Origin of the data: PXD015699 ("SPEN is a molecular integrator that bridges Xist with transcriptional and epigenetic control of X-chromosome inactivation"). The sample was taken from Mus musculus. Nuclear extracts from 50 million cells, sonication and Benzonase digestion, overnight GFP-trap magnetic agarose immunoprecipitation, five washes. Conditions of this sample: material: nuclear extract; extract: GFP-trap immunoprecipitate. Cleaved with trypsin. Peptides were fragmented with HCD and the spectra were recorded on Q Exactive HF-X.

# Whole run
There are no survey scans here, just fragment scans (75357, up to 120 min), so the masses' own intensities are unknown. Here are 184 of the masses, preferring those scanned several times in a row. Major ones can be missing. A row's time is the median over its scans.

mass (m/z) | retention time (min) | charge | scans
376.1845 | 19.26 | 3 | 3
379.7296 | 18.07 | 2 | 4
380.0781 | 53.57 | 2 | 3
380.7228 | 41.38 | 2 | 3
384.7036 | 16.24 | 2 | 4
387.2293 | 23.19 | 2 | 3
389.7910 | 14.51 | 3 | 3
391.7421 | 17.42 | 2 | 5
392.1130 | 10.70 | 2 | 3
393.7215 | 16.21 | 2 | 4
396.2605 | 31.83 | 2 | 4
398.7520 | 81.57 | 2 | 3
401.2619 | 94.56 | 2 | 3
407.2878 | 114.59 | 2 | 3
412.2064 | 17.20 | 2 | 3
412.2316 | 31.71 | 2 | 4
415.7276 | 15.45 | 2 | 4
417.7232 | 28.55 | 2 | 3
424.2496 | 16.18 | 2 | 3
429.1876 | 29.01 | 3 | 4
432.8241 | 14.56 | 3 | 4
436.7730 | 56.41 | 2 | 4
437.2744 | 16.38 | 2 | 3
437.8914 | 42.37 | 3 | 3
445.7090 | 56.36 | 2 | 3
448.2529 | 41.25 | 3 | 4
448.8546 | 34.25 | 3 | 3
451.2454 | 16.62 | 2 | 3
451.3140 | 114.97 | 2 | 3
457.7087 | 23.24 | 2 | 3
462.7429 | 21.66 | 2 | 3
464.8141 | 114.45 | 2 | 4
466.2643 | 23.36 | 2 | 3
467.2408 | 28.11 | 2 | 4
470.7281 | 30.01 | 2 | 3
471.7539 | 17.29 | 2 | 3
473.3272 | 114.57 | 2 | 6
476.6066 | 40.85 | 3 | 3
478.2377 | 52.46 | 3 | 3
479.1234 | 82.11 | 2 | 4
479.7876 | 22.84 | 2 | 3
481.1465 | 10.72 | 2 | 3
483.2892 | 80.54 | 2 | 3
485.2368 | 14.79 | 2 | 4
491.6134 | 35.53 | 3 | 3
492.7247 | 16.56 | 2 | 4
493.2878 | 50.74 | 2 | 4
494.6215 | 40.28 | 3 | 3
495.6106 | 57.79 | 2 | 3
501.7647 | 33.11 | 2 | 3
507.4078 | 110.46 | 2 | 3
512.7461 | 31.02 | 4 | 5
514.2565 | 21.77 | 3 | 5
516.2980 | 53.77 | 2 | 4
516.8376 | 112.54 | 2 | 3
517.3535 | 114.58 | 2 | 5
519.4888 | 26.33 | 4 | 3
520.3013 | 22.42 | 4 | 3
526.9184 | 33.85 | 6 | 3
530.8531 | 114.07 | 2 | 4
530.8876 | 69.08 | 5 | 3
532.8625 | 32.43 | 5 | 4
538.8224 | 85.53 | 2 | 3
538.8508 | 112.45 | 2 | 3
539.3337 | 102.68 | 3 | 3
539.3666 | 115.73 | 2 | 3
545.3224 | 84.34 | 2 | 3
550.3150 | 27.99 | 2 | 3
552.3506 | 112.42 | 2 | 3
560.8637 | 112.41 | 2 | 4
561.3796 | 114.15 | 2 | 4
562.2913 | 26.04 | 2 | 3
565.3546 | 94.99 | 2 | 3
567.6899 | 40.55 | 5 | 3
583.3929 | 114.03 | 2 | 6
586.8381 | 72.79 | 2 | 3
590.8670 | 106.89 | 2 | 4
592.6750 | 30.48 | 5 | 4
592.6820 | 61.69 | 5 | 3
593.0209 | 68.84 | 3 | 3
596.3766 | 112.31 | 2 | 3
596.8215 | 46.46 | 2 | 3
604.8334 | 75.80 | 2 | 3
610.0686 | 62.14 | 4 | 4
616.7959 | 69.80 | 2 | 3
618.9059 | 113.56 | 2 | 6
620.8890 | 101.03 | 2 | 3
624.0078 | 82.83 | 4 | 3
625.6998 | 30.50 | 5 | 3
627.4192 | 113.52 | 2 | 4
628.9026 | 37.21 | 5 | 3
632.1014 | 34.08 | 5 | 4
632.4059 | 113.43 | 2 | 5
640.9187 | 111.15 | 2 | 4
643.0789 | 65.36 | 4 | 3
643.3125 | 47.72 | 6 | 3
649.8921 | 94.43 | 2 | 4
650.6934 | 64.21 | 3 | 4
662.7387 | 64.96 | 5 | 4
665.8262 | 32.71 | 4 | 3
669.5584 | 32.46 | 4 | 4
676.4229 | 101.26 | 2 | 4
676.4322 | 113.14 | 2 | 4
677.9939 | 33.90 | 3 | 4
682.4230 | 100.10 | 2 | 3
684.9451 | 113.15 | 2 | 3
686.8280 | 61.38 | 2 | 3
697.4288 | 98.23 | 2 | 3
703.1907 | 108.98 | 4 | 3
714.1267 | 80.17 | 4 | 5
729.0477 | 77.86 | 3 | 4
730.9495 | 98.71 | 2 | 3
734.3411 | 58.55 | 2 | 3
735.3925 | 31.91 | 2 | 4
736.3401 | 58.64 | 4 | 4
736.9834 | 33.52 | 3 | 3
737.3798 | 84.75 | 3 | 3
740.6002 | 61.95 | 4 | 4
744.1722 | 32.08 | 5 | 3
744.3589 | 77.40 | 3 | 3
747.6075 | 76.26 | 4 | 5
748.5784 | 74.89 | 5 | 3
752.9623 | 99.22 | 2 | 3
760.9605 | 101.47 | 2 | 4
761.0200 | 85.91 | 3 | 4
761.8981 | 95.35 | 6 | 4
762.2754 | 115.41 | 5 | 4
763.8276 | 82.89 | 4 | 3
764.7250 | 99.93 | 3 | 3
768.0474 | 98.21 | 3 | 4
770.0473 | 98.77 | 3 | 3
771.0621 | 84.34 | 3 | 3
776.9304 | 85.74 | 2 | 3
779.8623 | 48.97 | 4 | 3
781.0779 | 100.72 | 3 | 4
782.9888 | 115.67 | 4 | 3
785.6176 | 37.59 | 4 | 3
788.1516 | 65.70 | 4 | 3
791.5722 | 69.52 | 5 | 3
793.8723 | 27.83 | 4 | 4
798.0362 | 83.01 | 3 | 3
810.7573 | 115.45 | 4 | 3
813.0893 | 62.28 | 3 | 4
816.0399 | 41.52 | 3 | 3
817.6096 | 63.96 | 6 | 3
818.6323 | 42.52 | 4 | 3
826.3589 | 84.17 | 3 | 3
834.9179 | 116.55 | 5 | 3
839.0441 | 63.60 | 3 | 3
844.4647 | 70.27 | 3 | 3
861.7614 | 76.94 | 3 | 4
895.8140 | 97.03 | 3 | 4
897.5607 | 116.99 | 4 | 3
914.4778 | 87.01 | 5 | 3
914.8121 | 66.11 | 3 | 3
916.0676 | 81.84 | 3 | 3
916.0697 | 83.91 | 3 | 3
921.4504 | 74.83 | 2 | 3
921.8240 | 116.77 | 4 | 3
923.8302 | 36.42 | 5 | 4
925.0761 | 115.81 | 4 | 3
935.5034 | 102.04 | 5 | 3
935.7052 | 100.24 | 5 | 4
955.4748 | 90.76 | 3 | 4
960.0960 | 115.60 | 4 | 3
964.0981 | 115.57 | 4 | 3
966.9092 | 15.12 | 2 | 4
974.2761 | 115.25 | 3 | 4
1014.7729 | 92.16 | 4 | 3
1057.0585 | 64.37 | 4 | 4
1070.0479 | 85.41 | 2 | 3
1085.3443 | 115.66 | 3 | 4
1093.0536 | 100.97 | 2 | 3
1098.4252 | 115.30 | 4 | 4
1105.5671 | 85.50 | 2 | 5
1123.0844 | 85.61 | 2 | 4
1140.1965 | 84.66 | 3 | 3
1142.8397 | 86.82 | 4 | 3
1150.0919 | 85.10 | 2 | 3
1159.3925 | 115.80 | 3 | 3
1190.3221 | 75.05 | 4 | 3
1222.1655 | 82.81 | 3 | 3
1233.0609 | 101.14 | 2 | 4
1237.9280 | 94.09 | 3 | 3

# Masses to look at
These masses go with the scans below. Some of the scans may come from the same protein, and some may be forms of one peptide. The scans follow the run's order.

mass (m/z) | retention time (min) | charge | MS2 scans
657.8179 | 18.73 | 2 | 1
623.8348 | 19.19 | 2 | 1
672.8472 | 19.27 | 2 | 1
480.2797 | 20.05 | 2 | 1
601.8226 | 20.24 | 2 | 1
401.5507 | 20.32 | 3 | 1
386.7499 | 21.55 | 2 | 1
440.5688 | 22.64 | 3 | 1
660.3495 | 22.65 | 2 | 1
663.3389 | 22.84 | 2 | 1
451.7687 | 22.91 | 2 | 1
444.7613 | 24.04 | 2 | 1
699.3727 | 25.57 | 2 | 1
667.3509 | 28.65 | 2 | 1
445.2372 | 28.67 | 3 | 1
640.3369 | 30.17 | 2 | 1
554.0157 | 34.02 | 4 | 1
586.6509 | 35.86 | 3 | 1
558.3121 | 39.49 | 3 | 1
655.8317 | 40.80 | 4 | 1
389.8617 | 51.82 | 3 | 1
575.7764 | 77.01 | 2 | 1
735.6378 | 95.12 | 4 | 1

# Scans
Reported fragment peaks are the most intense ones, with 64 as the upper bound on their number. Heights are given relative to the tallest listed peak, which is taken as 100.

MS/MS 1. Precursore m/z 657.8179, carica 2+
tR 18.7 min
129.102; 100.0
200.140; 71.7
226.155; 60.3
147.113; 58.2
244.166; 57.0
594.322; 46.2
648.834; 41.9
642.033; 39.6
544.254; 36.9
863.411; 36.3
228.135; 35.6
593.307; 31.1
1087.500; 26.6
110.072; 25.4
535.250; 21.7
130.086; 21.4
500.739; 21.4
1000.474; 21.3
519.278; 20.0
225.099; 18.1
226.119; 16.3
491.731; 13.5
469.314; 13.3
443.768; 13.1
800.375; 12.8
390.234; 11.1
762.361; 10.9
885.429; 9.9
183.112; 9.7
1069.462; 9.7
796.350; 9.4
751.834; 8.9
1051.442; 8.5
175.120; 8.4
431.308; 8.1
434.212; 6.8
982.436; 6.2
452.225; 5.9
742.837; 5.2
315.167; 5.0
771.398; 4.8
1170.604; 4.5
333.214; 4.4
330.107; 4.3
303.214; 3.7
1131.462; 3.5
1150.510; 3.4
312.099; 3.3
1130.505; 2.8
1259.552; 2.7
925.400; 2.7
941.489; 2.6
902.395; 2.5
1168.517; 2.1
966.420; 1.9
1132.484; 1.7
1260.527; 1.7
Peak annotations: 147.113 -> y1 +K, 333.214 -> y3 +SV, 390.234 -> y4 +G, 519.278 -> y5 +E, 762.361 -> y7 +QD, 863.411 -> y8 +T, 1000.474 -> y9 +H, 500.739 -> y9++, 1087.500 -> y10 +S, 544.254 -> y10++, 228.135 -> b2 +NL, 315.167 -> b3 +S, 452.225 -> b4 +H, 796.350 -> b7 +TQD, 925.400 -> b8 +E, 982.436 -> b9 +G, 1069.462 -> b10 +S, 1168.517 -> b11 +V, 129.102 -> y1-H2O, 130.086 -> y1-NH3, 491.731 -> y9-H2O++, 535.250 -> y10-H2O++, 434.212 -> b4-H2O, 1051.442 -> b10-H2O, 1150.510 -> b11-H2O, 200.140 -> a2, 225.099 -> internal SH, 110.072 -> Imm-H
Best match: NLSHTQDEGSVK (0.99)

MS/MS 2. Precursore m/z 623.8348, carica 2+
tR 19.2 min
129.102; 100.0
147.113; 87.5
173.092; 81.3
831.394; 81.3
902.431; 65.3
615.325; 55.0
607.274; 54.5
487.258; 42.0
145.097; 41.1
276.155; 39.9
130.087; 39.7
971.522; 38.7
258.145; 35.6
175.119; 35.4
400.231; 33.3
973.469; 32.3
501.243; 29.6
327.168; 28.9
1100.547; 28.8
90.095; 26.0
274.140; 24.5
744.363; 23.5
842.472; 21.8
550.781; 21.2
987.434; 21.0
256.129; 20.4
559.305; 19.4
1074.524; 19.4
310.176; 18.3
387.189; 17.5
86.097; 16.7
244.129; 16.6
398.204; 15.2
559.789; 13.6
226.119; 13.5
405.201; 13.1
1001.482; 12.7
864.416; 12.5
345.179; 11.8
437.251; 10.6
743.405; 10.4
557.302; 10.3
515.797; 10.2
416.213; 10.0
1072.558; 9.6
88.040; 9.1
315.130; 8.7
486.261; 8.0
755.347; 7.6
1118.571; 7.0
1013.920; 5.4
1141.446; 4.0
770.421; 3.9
Peak annotations: 147.113 -> y1 +K, 276.155 -> y2 +E, 405.201 -> y3 +E, 515.797 -> y8++, 743.405 -> b6, 842.472 -> b7 +V, 971.522 -> b8 +E, 486.261 -> b8++, 1100.547 -> b9 +E, 550.781 -> b9++, 129.102 -> y1-H2O, 130.087 -> y1-NH3, 258.145 -> y2-H2O, 387.189 -> y3-H2O, 1072.558 -> a9, 615.325 -> prec-NH3++, 86.097 -> Imm-L/I
Best match: SEREKLVEEK (0.85)
Likely co-fragmented peptide: TATAASEQSPGAR [z=2] - 173.092 -> b2, 175.119 -> y1, 274.140 -> b3, 345.179 -> b4, 400.231 -> y4, 416.213 -> b5, 744.363 -> y7, 831.394 -> y8, 902.431 -> y9, 973.469 -> y10, 1074.524 -> y11

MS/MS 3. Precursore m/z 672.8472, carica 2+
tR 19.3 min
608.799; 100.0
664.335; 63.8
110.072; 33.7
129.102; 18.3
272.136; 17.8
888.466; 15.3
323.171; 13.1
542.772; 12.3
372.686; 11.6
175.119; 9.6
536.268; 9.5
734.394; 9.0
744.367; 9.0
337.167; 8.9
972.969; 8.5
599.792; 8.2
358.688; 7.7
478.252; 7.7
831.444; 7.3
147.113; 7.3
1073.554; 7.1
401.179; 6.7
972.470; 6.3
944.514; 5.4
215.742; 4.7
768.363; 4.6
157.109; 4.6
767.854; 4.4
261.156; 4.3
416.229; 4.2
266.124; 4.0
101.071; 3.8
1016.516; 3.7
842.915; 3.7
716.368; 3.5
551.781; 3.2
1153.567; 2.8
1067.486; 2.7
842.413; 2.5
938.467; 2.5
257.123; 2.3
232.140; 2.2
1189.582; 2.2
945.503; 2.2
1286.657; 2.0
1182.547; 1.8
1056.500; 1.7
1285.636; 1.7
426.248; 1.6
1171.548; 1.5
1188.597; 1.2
Peak annotations: 147.113 -> y1 +K, 261.156 -> y2 +N, 944.514 -> y8, 1073.554 -> y9 +E, 1188.597 -> y10 +D, 272.136 -> b2 +RD, 401.179 -> b3 +E, 478.252 -> b8++, 542.772 -> b9++ +E, 599.792 -> b10++ +N, 129.102 -> y1-H2O, 1171.548 -> y10-NH3, 938.467 -> b8-NH3, 664.335 -> prec-NH3++
Best match: RDEGRLVEENK (0.99)

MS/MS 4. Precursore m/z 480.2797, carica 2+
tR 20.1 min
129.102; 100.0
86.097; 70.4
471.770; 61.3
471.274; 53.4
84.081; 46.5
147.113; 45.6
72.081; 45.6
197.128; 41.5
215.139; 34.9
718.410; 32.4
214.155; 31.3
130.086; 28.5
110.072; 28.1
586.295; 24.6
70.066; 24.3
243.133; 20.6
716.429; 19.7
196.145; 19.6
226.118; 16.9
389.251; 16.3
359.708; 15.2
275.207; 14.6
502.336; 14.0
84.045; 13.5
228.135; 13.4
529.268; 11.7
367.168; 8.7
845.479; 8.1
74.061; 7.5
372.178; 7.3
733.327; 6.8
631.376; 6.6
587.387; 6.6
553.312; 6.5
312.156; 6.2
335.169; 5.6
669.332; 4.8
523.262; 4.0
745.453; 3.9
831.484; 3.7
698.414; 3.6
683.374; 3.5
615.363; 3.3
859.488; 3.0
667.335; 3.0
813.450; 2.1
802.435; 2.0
Peak annotations: 147.113 -> y1 +K, 275.207 -> y2 +K, 389.251 -> y3 +N, 502.336 -> y4 +L, 631.376 -> y5 +E, 718.410 -> y6 +S, 359.708 -> y6++, 813.450 -> b7, 129.102 -> y1-H2O, 130.086 -> y1-NH3, 312.156 -> b3-NH3, 667.335 -> b6-H2O, 214.155 -> a2, 471.274 -> prec-H2O++, 471.770 -> prec-NH3++, 215.139 -> internal EL-CO, 228.135 -> internal LN, 243.133 -> internal EL, 84.045 -> Imm-E-H2O, 84.081 -> Imm-K-NH3, 86.097 -> Imm-L/I
Best match: QLSELNKK (0.99)

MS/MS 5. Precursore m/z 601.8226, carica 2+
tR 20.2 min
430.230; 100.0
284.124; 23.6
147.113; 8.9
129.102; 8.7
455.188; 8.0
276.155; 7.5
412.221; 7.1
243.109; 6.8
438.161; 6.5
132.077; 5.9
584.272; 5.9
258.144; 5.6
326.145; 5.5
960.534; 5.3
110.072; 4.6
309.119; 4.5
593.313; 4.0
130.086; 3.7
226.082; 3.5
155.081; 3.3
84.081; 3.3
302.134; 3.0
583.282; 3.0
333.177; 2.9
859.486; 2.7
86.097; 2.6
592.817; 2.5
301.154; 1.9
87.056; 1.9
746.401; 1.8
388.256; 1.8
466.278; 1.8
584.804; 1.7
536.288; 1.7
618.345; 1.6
Peak annotations: 147.113 -> y1 +K, 276.155 -> y2 +E, 618.345 -> y5 +KDV, 746.401 -> y6 +Q, 859.486 -> y7 +L, 960.534 -> y8 +T, 243.109 -> b2 +NQ, 129.102 -> y1-H2O, 130.086 -> y1-NH3, 258.144 -> y2-H2O, 536.288 -> y9-NH3++, 226.082 -> b2-NH3, 326.145 -> b3-H2O, 87.056 -> a1, 592.817 -> prec-H2O++, 593.313 -> prec-NH3++, 84.081 -> Imm-K-NH3, 86.097 -> Imm-L/I
Best match: NQTLQKDVEK (0.99)

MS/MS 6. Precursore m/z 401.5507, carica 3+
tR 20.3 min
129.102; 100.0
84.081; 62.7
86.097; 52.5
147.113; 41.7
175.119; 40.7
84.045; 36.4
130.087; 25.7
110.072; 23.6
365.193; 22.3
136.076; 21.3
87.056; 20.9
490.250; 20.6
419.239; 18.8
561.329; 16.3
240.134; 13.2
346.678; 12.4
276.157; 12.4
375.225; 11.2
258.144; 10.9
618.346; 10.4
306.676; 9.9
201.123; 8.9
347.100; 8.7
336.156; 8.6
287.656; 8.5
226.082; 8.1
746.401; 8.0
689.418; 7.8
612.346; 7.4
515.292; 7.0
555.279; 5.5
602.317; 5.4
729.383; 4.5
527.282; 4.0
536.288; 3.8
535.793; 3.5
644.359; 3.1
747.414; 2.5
The same neutral mass as scan 5, in a different charge state and at about the same time. The peaks in common include that scan's y1, y2, y5 and y6.
Peak annotations: 147.113 -> y1 +K, 276.157 -> y2 +E, 375.225 -> y3 +V, 490.250 -> y4 +D, 618.346 -> y5 +K, 746.401 -> y6 +Q, 129.102 -> y1-H2O, 130.087 -> y1-NH3, 258.144 -> y2-H2O, 729.383 -> y6-NH3, 365.193 -> y6-NH3++, 535.793 -> y9-H2O++, 536.288 -> y9-NH3++, 226.082 -> b2-NH3, 87.056 -> a1, 84.045 -> Imm-E-H2O, 84.081 -> Imm-K-NH3, 86.097 -> Imm-L/I
Best match: NQTLQKDVEK (0.99)

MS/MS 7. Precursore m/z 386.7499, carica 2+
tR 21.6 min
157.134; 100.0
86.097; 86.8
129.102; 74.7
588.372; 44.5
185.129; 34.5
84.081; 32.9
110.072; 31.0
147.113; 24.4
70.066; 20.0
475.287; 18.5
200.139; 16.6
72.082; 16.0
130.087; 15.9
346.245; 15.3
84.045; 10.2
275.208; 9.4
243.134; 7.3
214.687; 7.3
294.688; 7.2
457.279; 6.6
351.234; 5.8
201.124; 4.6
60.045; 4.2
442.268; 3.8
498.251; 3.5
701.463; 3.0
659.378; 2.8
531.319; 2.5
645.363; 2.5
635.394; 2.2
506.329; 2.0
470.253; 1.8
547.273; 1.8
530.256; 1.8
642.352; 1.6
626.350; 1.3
Peak annotations: 147.113 -> y1 +K, 275.208 -> y2 +K, 346.245 -> y3 +A, 475.287 -> y4 +E, 588.372 -> y5 +L, 294.688 -> y5++, 701.463 -> y6 +L, 351.234 -> y6++, 185.129 -> b2 +AL, 129.102 -> y1-H2O, 130.087 -> y1-NH3, 457.279 -> y4-H2O, 157.134 -> a2, 200.139 -> internal AK, 243.134 -> internal LE, 442.268 -> internal LEAK, 84.045 -> Imm-E-H2O, 84.081 -> Imm-K-NH3, 86.097 -> Imm-L/I
Best match: ALLEAKK (0.99)

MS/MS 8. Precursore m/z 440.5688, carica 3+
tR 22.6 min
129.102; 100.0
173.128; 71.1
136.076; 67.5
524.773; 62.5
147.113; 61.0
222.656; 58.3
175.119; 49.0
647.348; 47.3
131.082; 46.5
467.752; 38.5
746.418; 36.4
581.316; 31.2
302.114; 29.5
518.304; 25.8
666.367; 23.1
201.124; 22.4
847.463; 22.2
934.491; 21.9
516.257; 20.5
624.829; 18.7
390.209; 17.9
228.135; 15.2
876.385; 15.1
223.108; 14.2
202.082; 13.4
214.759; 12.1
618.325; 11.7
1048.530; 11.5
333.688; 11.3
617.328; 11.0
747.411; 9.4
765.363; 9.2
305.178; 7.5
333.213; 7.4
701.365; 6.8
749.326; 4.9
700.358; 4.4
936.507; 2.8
Peak annotations: 175.119 -> y1 +R, 390.209 -> y3 +TN, 518.304 -> y4 +K, 647.348 -> y5 +E, 746.418 -> y6 +V, 847.463 -> y7 +T, 934.491 -> y8 +S, 467.752 -> y8++, 1048.530 -> y9 +N, 524.773 -> y9++, 581.316 -> y10++ +L, 624.829 -> y11++ +S, 516.257 -> y9-NH3++, 131.082 -> a2, 173.128 -> internal SL-CO, 201.124 -> internal SL, 202.082 -> internal NS, 228.135 -> internal LN
Best match: ASLNSTVEKTNR (0.99)

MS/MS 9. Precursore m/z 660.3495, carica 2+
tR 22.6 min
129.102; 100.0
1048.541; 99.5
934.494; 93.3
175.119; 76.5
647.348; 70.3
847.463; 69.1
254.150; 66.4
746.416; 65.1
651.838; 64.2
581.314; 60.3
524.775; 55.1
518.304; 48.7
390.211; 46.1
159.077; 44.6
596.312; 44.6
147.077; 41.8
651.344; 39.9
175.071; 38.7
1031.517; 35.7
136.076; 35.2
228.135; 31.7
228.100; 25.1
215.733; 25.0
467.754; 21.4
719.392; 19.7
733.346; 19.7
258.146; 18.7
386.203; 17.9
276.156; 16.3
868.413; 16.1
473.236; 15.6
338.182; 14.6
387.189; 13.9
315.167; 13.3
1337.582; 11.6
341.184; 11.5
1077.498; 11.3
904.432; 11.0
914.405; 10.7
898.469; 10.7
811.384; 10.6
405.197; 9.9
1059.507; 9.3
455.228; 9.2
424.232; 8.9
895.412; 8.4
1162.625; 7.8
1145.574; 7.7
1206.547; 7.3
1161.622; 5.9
Same neutral mass as scan 8, in a different charge state and at about the same time. Shared peaks include scan 8's y5, y6, y7, y8, y8++, y9, y9++ and y10++.
Peak annotations: 175.119 -> y1 +R, 390.211 -> y3 +TN, 518.304 -> y4 +K, 647.348 -> y5 +E, 746.416 -> y6 +V, 847.463 -> y7 +T, 424.232 -> y7++, 934.494 -> y8 +S, 467.754 -> y8++, 1048.541 -> y9 +N, 524.775 -> y9++, 1161.622 -> y10 +L, 581.314 -> y10++, 159.077 -> b2 +AS, 386.203 -> b4 +LN, 473.236 -> b5 +S, 1145.574 -> b11, 254.150 -> b3-H2O, 455.228 -> b5-H2O, 651.344 -> prec-H2O++, 651.838 -> prec-NH3++, 228.135 -> internal LN, 258.146 -> internal EK, 315.167 -> internal SLN, 1162.625 -> y10 isotope
Best match: ASLNSTVEKTNR (0.99)

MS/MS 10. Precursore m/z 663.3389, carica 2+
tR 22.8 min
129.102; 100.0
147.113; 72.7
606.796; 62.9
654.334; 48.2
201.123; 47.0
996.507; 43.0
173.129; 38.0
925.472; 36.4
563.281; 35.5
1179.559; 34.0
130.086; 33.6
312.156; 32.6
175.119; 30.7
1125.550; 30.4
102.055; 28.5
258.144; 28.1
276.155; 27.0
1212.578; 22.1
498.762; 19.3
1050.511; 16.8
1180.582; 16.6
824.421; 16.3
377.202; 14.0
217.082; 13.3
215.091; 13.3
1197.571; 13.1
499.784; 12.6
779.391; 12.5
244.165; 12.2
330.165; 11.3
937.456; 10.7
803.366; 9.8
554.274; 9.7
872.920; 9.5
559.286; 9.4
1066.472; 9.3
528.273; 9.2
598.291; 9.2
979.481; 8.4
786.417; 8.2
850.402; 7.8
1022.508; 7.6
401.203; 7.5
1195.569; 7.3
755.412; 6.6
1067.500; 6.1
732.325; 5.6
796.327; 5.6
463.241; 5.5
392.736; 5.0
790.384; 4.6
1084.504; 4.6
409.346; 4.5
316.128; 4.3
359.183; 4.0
Peak annotations: 147.113 -> y1 +K, 276.155 -> y2 +E, 377.202 -> y3 +T, 824.421 -> y6 +QRY, 925.472 -> y7 +T, 463.241 -> y7++, 996.507 -> y8 +A, 498.762 -> y8++, 1125.550 -> y9 +E, 563.281 -> y9++, 1212.578 -> y10 +S, 606.796 -> y10++, 201.123 -> b2 +LS, 330.165 -> b3 +E, 401.203 -> b4 +A, 786.417 -> b7 +TQR, 1050.511 -> b9 +YT, 1179.559 -> b10 +E, 129.102 -> y1-H2O, 130.086 -> y1-NH3, 258.144 -> y2-H2O, 979.481 -> y8-NH3, 554.274 -> y9-H2O++, 1195.569 -> y10-NH3, 598.291 -> y10-NH3++, 312.156 -> b3-H2O, 173.129 -> a2, 654.334 -> prec-H2O++, 217.082 -> internal SE, 102.055 -> Imm-E
Best match: LSEATQRYTEK (0.99)

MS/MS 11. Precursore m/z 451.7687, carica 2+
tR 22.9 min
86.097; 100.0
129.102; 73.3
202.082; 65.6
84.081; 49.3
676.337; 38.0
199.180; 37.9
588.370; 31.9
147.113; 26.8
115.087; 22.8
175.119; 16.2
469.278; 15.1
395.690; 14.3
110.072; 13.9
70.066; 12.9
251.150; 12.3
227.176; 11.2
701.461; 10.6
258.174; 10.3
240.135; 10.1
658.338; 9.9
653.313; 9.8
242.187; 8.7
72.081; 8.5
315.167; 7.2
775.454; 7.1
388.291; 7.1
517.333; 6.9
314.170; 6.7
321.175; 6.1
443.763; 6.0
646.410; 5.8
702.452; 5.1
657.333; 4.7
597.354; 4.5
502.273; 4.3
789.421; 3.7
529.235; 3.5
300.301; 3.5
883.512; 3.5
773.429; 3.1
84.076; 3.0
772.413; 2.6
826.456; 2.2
Peak annotations: 147.113 -> y1 +K, 388.291 -> y3 +LK, 517.333 -> y4 +E, 588.370 -> y5 +A, 701.461 -> y6 +I, 202.082 -> b2 +SN, 315.167 -> b3 +I, 129.102 -> y1-H2O, 314.170 -> internal IAE, 84.081 -> Imm-K-NH3, 86.097 -> Imm-L/I
Best match: SNIAELKK (0.99)

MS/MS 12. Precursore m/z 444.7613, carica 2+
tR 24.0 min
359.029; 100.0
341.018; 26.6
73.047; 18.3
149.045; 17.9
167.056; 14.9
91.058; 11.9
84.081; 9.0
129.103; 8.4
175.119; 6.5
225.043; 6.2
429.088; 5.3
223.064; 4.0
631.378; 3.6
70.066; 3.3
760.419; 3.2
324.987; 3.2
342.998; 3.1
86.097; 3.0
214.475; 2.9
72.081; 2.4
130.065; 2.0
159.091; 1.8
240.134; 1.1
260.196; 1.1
Peak annotations: 175.119 -> y1 +R, 631.378 -> y5, 760.419 -> y6 +E, 240.134 -> b2-H2O, 84.081 -> Imm-K-NH3, 86.097 -> Imm-L/I
Best match: KELETLR (0.90)

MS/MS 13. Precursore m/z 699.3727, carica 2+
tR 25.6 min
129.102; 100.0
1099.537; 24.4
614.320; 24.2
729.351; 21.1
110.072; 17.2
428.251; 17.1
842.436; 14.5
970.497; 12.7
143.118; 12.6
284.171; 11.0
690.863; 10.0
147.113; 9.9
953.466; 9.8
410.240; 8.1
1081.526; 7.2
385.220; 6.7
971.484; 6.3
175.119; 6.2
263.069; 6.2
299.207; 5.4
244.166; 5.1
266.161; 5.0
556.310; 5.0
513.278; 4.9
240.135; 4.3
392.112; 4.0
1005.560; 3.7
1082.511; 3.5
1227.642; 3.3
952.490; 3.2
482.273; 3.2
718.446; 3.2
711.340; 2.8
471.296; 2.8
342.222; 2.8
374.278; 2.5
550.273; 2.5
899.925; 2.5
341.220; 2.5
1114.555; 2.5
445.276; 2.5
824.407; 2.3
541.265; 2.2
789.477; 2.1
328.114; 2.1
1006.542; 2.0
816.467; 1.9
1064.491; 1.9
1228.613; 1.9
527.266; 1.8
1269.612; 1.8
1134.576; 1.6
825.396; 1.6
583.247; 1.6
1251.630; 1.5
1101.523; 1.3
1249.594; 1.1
Peak annotations: 147.113 -> y1 +K, 284.171 -> y2 +H, 385.220 -> y3 +T, 513.278 -> y4 +Q, 729.351 -> y6 +SE, 842.436 -> y7 +L, 970.497 -> y8 +Q, 1099.537 -> y9 +E, 550.273 -> y9++, 1227.642 -> y10 +K, 614.320 -> y10++, 299.207 -> b3 +GLK, 428.251 -> b4 +E, 556.310 -> b5 +Q, 1251.630 -> b11, 129.102 -> y1-H2O, 266.161 -> y2-H2O, 711.340 -> y6-H2O, 952.490 -> y8-H2O, 953.466 -> y8-NH3, 1081.526 -> y9-H2O, 1082.511 -> y9-NH3, 541.265 -> y9-H2O++, 410.240 -> b4-H2O, 143.118 -> a2, 690.863 -> prec-NH3++, 110.072 -> Imm-H
Best match: GLKEQLSEQTHK (0.99)

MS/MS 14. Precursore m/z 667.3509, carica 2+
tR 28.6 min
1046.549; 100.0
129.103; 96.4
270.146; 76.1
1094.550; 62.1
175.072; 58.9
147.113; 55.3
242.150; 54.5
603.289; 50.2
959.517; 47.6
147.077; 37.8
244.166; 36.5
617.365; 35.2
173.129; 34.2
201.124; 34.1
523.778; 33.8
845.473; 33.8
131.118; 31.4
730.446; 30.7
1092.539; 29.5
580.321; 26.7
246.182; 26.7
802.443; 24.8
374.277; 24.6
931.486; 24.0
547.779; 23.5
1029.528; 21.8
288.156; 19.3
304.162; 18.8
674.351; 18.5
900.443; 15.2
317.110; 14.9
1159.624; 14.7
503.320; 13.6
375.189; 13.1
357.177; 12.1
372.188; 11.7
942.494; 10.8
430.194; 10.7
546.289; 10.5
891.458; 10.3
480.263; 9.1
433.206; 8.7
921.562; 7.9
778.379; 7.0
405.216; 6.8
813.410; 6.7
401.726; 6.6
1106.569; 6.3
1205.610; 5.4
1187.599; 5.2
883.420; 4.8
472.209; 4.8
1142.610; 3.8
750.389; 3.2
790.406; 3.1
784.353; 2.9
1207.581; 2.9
Peak annotations: 147.113 -> y1 +K, 246.182 -> y2 +V, 374.277 -> y3 +K, 503.320 -> y4 +E, 617.365 -> y5 +N, 730.446 -> y6 +I, 845.473 -> y7 +D, 959.517 -> y8 +N, 480.263 -> y8++, 1046.549 -> y9 +S, 523.778 -> y9++, 1159.624 -> y10 +L, 580.321 -> y10++, 175.072 -> b2 +SS, 288.156 -> b3 +L, 375.189 -> b4 +S, 1187.599 -> b11, 129.103 -> y1-H2O, 942.494 -> y8-NH3, 1029.528 -> y9-NH3, 1142.610 -> y10-NH3, 270.146 -> b3-H2O, 357.177 -> b4-H2O, 472.209 -> b5-NH3, 147.077 -> a2, 173.129 -> internal SL-CO, 201.124 -> internal SL, 317.110 -> internal SND, 372.188 -> internal NEK, 430.194 -> internal LSND
Best match: SSLSNDINEKVK (0.99)

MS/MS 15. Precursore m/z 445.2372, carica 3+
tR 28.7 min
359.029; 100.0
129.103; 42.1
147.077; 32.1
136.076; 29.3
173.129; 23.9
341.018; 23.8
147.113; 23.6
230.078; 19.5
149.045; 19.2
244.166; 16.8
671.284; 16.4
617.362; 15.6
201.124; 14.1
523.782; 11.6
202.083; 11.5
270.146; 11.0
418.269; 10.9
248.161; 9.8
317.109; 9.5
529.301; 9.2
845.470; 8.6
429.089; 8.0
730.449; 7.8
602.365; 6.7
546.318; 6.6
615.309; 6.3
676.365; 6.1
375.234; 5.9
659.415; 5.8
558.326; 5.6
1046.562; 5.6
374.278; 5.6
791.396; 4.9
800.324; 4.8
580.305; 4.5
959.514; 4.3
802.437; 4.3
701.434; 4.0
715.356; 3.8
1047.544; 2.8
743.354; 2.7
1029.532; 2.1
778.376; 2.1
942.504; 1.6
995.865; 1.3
The same neutral mass as scan 14, in a different charge state and at about the same time. Shared peaks include that scan's y1, y3, y5, y6, y7, y8, y9 and y9++.
Peak annotations: 147.113 -> y1 +K, 374.278 -> y3 +KV, 617.362 -> y5 +NE, 730.449 -> y6 +I, 845.470 -> y7 +D, 959.514 -> y8 +N, 1046.562 -> y9 +S, 523.782 -> y9++, 129.103 -> y1-H2O, 942.504 -> y8-NH3, 1029.532 -> y9-NH3, 270.146 -> b3-H2O, 147.077 -> a2, 317.109 -> internal SND
Best match: SSLSNDINEKVK (0.99)

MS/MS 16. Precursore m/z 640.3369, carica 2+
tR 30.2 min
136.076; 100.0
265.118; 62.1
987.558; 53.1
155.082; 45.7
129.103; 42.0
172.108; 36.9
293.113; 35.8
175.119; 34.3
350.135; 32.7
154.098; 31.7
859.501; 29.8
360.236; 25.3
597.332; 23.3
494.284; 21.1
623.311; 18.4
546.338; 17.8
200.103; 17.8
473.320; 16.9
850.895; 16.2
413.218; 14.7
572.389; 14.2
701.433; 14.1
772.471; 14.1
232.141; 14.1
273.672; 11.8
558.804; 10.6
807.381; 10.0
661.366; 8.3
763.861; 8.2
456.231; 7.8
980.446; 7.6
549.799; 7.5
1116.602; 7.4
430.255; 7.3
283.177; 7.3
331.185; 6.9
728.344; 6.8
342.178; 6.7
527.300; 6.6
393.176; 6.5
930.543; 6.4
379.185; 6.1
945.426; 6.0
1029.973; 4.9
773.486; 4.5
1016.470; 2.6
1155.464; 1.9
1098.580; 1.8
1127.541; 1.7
Peak annotations: 175.119 -> y1 +R, 473.320 -> y4 +GKL, 572.389 -> y5 +V, 701.433 -> y6 +E, 772.471 -> y7 +A, 859.501 -> y8 +S, 430.255 -> y8++, 930.543 -> y9 +A, 987.558 -> y10 +G, 494.284 -> y10++, 1116.602 -> y11 +E, 558.804 -> y11++, 293.113 -> b2 +YE, 350.135 -> b3 +G, 549.799 -> y11-H2O++, 265.118 -> a2, 136.076 -> Imm-Y
Best match: YEGASAEVGKLR (0.99)

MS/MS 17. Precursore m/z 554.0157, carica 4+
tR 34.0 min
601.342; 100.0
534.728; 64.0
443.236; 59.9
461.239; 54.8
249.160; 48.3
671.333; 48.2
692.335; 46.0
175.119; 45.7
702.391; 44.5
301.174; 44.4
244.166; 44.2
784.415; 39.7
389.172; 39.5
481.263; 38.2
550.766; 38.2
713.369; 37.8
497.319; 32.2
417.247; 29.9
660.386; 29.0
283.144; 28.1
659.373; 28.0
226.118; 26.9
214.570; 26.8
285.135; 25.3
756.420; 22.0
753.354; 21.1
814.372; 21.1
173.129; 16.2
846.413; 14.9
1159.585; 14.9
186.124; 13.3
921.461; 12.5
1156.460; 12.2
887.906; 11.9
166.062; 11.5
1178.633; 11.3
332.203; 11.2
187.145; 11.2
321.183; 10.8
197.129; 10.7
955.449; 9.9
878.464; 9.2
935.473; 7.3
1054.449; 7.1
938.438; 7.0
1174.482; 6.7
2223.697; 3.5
Peak annotations: 601.342 -> y5, 301.174 -> y5++, 1159.585 -> y11, 814.372 -> y15++, 887.906 -> y16++ +F, 1054.449 -> b8
Best match: FKYFESDHPGPGSYPSNRK (0.60)
Likely co-fragmented peptide: RTGQPMIHIYLDKETGKPK [z=4] - 244.166 -> y2, 443.236 -> b4, 659.373 -> y6, 784.415 -> b7, 1178.633 -> y10

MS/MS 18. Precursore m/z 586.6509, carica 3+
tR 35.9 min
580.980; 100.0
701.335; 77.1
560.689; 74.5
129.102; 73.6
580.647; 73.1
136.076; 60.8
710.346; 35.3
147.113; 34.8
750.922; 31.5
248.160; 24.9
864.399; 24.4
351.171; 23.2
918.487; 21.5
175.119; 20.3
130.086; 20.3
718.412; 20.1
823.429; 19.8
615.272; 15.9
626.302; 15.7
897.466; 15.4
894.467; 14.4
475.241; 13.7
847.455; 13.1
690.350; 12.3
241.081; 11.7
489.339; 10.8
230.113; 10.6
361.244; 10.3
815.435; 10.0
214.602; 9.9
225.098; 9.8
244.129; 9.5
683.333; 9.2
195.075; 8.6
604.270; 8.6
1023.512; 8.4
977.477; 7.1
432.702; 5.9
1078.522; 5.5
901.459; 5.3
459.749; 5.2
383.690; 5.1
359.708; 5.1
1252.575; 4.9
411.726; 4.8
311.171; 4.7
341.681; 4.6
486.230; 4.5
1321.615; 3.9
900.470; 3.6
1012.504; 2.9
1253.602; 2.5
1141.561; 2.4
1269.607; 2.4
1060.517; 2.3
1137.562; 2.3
Peak annotations: 147.113 -> y1 +K, 248.160 -> y2 +T, 361.244 -> y3 +L, 489.339 -> y4 +K, 718.412 -> y6 +ND, 359.708 -> y6++, 847.455 -> y7 +E, 918.487 -> y8 +A, 459.749 -> y8++, 750.922 -> y13++, 1269.607 -> b11, 129.102 -> y1-H2O, 130.086 -> y1-NH3, 900.470 -> y8-H2O, 901.459 -> y8-NH3, 241.081 -> b2-NH3, 710.346 -> b6-NH3, 823.429 -> b7-NH3, 411.726 -> b7-H2O++, 894.467 -> b8-NH3, 1023.512 -> b9-NH3, 1137.562 -> b10-NH3, 1252.575 -> b11-NH3, 626.302 -> b11-H2O++, 690.350 -> b12-H2O++, 230.113 -> a2, 580.647 -> prec-H2O+++, 580.980 -> prec-NH3+++, 244.129 -> internal DK, 486.230 -> internal EAER
Best match: QEAERLLAENDKLTK (0.99)

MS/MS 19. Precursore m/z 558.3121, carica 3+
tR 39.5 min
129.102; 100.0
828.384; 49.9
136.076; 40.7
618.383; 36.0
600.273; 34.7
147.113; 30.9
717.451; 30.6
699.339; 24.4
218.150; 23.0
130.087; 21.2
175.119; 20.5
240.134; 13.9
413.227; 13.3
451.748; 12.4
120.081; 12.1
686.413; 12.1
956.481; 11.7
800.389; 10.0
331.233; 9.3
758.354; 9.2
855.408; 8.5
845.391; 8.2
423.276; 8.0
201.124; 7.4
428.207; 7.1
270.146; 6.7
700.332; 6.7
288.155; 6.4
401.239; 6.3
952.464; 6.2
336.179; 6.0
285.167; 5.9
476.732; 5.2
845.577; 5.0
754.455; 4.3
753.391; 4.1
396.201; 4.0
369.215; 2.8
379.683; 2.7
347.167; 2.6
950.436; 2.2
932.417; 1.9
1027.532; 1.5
Peak annotations: 147.113 -> y1 +K, 218.150 -> y2 +A, 331.233 -> y3 +L, 618.383 -> y6 +SSI, 717.451 -> y7 +V, 423.276 -> y8++ +K, 600.273 -> b6, 699.339 -> b7 +V, 828.384 -> b8 +E, 956.481 -> b9 +K, 129.102 -> y1-H2O, 130.087 -> y1-NH3, 201.124 -> y2-NH3, 800.389 -> a8, 270.146 -> internal SSI-H2O, 288.155 -> internal SSI, 401.239 -> internal SSIL
Best match: AAERGDVEKVSSILAK (0.99)

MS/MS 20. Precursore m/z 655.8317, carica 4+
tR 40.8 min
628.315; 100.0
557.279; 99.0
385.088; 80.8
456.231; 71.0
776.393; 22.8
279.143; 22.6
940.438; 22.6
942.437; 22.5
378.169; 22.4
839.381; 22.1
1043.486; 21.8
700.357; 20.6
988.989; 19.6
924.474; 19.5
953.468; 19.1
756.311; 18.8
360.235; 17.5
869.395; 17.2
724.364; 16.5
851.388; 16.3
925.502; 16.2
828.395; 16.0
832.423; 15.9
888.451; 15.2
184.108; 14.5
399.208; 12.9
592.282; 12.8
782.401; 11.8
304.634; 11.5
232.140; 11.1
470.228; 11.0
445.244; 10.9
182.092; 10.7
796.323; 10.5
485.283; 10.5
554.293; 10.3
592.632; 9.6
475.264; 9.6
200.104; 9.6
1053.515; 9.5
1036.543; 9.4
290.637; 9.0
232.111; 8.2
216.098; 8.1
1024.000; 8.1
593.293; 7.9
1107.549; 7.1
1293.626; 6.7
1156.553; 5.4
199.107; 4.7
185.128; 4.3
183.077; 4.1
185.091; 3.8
Peak annotations: 399.208 -> y3 +SHR, 456.231 -> y4 +G, 557.279 -> y5 +T, 279.143 -> y5++, 628.315 -> y6 +A, 828.395 -> y8 +EA, 942.437 -> y9 +N, 1043.486 -> y10 +T, 1293.626 -> y12 +HL, 832.423 -> y15++ +LKE, 304.634 -> b5-H2O++, 756.311 -> b6-NH3, 378.169 -> b6-H2O++, 869.395 -> b7-NH3, 940.438 -> b8-NH3, 470.228 -> b8-H2O++, 1053.515 -> b9-NH3, 724.364 -> b12-NH3++, 888.451 -> b15-NH3++, 1024.000 -> b18-NH3++, 232.111 -> a2, 185.128 -> internal LA, 216.098 -> internal TN
Best match: QMQTHFLALKEHLTNEAATGSHR (0.99)

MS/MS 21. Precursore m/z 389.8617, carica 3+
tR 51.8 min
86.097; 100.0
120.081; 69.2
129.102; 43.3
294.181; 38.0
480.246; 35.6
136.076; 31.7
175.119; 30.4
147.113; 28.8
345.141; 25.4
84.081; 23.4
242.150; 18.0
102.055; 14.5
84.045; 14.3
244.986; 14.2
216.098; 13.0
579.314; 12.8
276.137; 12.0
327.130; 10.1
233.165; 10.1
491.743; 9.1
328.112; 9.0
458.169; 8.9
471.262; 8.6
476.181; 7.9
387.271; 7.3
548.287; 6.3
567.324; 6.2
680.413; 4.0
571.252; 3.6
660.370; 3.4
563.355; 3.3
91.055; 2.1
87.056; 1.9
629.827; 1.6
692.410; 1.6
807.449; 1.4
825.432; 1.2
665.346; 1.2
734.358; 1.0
Peak annotations: 147.113 -> y1 +K, 294.181 -> y2 +F, 480.246 -> y4 +GE, 579.314 -> y5 +V, 216.098 -> b2 +QS, 345.141 -> b3 +E, 476.181 -> b4 +M, 129.102 -> y1-H2O, 327.130 -> b3-H2O, 328.112 -> b3-NH3, 458.169 -> b4-H2O, 571.252 -> b5-H2O, 84.045 -> Imm-E-H2O, 84.081 -> Imm-K-NH3, 86.097 -> Imm-L/I, 102.055 -> Imm-E, 120.081 -> Imm-F
Best match: QSEMLVGEFK (0.99)

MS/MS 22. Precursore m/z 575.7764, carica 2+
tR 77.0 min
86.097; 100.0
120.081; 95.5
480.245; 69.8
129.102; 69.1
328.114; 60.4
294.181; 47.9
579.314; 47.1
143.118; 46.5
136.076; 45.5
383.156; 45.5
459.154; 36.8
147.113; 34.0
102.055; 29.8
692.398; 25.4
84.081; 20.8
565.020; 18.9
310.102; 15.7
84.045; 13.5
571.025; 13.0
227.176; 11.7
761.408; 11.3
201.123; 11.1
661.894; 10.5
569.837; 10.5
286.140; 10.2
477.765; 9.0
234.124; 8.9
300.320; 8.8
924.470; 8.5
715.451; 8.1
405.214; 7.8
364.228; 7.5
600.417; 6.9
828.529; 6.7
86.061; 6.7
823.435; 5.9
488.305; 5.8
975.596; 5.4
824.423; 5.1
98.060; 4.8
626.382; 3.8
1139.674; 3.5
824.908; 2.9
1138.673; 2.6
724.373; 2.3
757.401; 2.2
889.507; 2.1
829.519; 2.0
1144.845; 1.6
Compared with scan 21, the neutral mass is about 17.03 Da lighter. Shared peaks include that scan's y1, y2, y4 and y5. Moved by the same mass: scan 21's b3 to 328.114, b4 to 459.154.
Peak annotations: 147.113 -> y1 +K, 294.181 -> y2 +F, 480.245 -> y4 +GE, 579.314 -> y5 +V, 692.398 -> y6 +L, 823.435 -> y7 +M, 328.114 -> b3 +[Gln->pyro-Glu]-QSE, 459.154 -> b4 +M, 129.102 -> y1-H2O, 405.214 -> y3-H2O, 310.102 -> b3-H2O, 84.045 -> a1, 286.140 -> internal VGE, 84.081 -> Imm-K-NH3, 86.097 -> Imm-L/I, 102.055 -> Imm-E, 120.081 -> Imm-F
Best match: [Gln->pyro-Glu]-QSEMLVGEFK (0.99)

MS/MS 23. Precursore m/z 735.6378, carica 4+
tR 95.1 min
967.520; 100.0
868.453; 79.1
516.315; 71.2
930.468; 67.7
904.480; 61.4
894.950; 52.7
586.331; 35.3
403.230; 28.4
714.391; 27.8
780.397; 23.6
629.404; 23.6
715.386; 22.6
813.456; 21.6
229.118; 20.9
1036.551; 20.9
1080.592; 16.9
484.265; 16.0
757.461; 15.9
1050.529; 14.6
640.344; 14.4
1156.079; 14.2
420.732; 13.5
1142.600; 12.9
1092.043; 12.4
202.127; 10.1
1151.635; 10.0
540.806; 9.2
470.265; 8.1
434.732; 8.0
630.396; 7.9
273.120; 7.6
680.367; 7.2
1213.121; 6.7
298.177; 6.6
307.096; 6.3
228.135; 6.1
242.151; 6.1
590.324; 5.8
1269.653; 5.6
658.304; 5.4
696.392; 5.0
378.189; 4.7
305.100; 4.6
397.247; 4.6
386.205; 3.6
Peak annotations: 403.230 -> y3 +IDR, 516.315 -> y4 +L, 629.404 -> y5 +L, 757.461 -> y6 +Q, 780.397 -> y13++, 894.950 -> y15++ +TQ, 930.468 -> y16++ +A, 1036.551 -> y18++ +VL, 904.480 -> y24+++, 229.118 -> b2 +DI, 658.304 -> b6, 378.189 -> b7++ +P, 868.453 -> b8 +L, 434.732 -> b8++, 967.520 -> b9 +V, 484.265 -> b9++, 1080.592 -> b10 +L, 540.806 -> b10++, 1151.635 -> b11 +A, 1092.043 -> b20++, 1156.079 -> b21++ +Q, 273.120 -> y2-NH3, 386.205 -> y3-NH3, 242.151 -> internal QL
Best match: DIDGRTPLVLATQM[Oxidation]CRPT[Dehydrated]ICQLLIDR (0.30)

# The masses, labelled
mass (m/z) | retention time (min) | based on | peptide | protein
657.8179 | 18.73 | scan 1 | NLSHTQDEGSVK | Uaca
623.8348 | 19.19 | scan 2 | SEREKLVEEK | Uaca
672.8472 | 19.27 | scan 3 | RDEGRLVEENK | Uaca
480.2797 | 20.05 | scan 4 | QLSELNKK | Uaca
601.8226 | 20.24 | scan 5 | NQTLQKDVEK | Uaca
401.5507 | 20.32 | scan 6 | NQTLQKDVEK | Uaca
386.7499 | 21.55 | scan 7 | ALLEAKK | Uaca (or a close relative)
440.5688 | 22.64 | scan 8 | ASLNSTVEKTNR | Uaca
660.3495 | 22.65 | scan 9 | ASLNSTVEKTNR | Uaca
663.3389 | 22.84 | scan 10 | LSEATQRYTEK | a variant or close relative of Uaca
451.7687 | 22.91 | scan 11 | SNIAELKK | Uaca
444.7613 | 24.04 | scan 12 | KELETLR | Uaca (or a close relative)
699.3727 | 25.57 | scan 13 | GLKEQLSEQTHK | Uaca
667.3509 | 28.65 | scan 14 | SSLSNDINEKVK | Uaca
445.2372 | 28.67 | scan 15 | SSLSNDINEKVK | Uaca
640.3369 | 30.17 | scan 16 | YEGASAEVGKLR | Uaca
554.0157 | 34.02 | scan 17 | FKYFESDHPGPGSYPSNRK (uncertain) | Uaca, if the peptide is right
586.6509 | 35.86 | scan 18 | QEAERLLAENDKLTK | Uaca
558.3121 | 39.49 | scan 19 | AAERGDVEKVSSILAK | Uaca
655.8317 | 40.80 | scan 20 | QMQTHFLALKEHLTNEAATGSHR | Uaca
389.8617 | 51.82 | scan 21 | QSEMLVGEFK | Uaca
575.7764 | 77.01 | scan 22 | [Gln->pyro-Glu]-QSEMLVGEFK | Uaca
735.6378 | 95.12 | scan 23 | DIDGRTPLVLATQM[Oxidation]CRPT[Dehydrated]ICQLLIDR (only a guess) | Uaca, if the peptide is right

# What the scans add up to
- Scans 1, 2, 3, 4, 5, 6, 7, 8, 9, 10, 11, 12, 13, 14, 15, 16, 18, 19, 20, 21 and 22: 17 peptides of Uveal autoantigen with coiled-coil domains and ankyrin repeats (Uaca, Q8CGB3) or of its close relatives. Scans 17 and 23 may belong here too.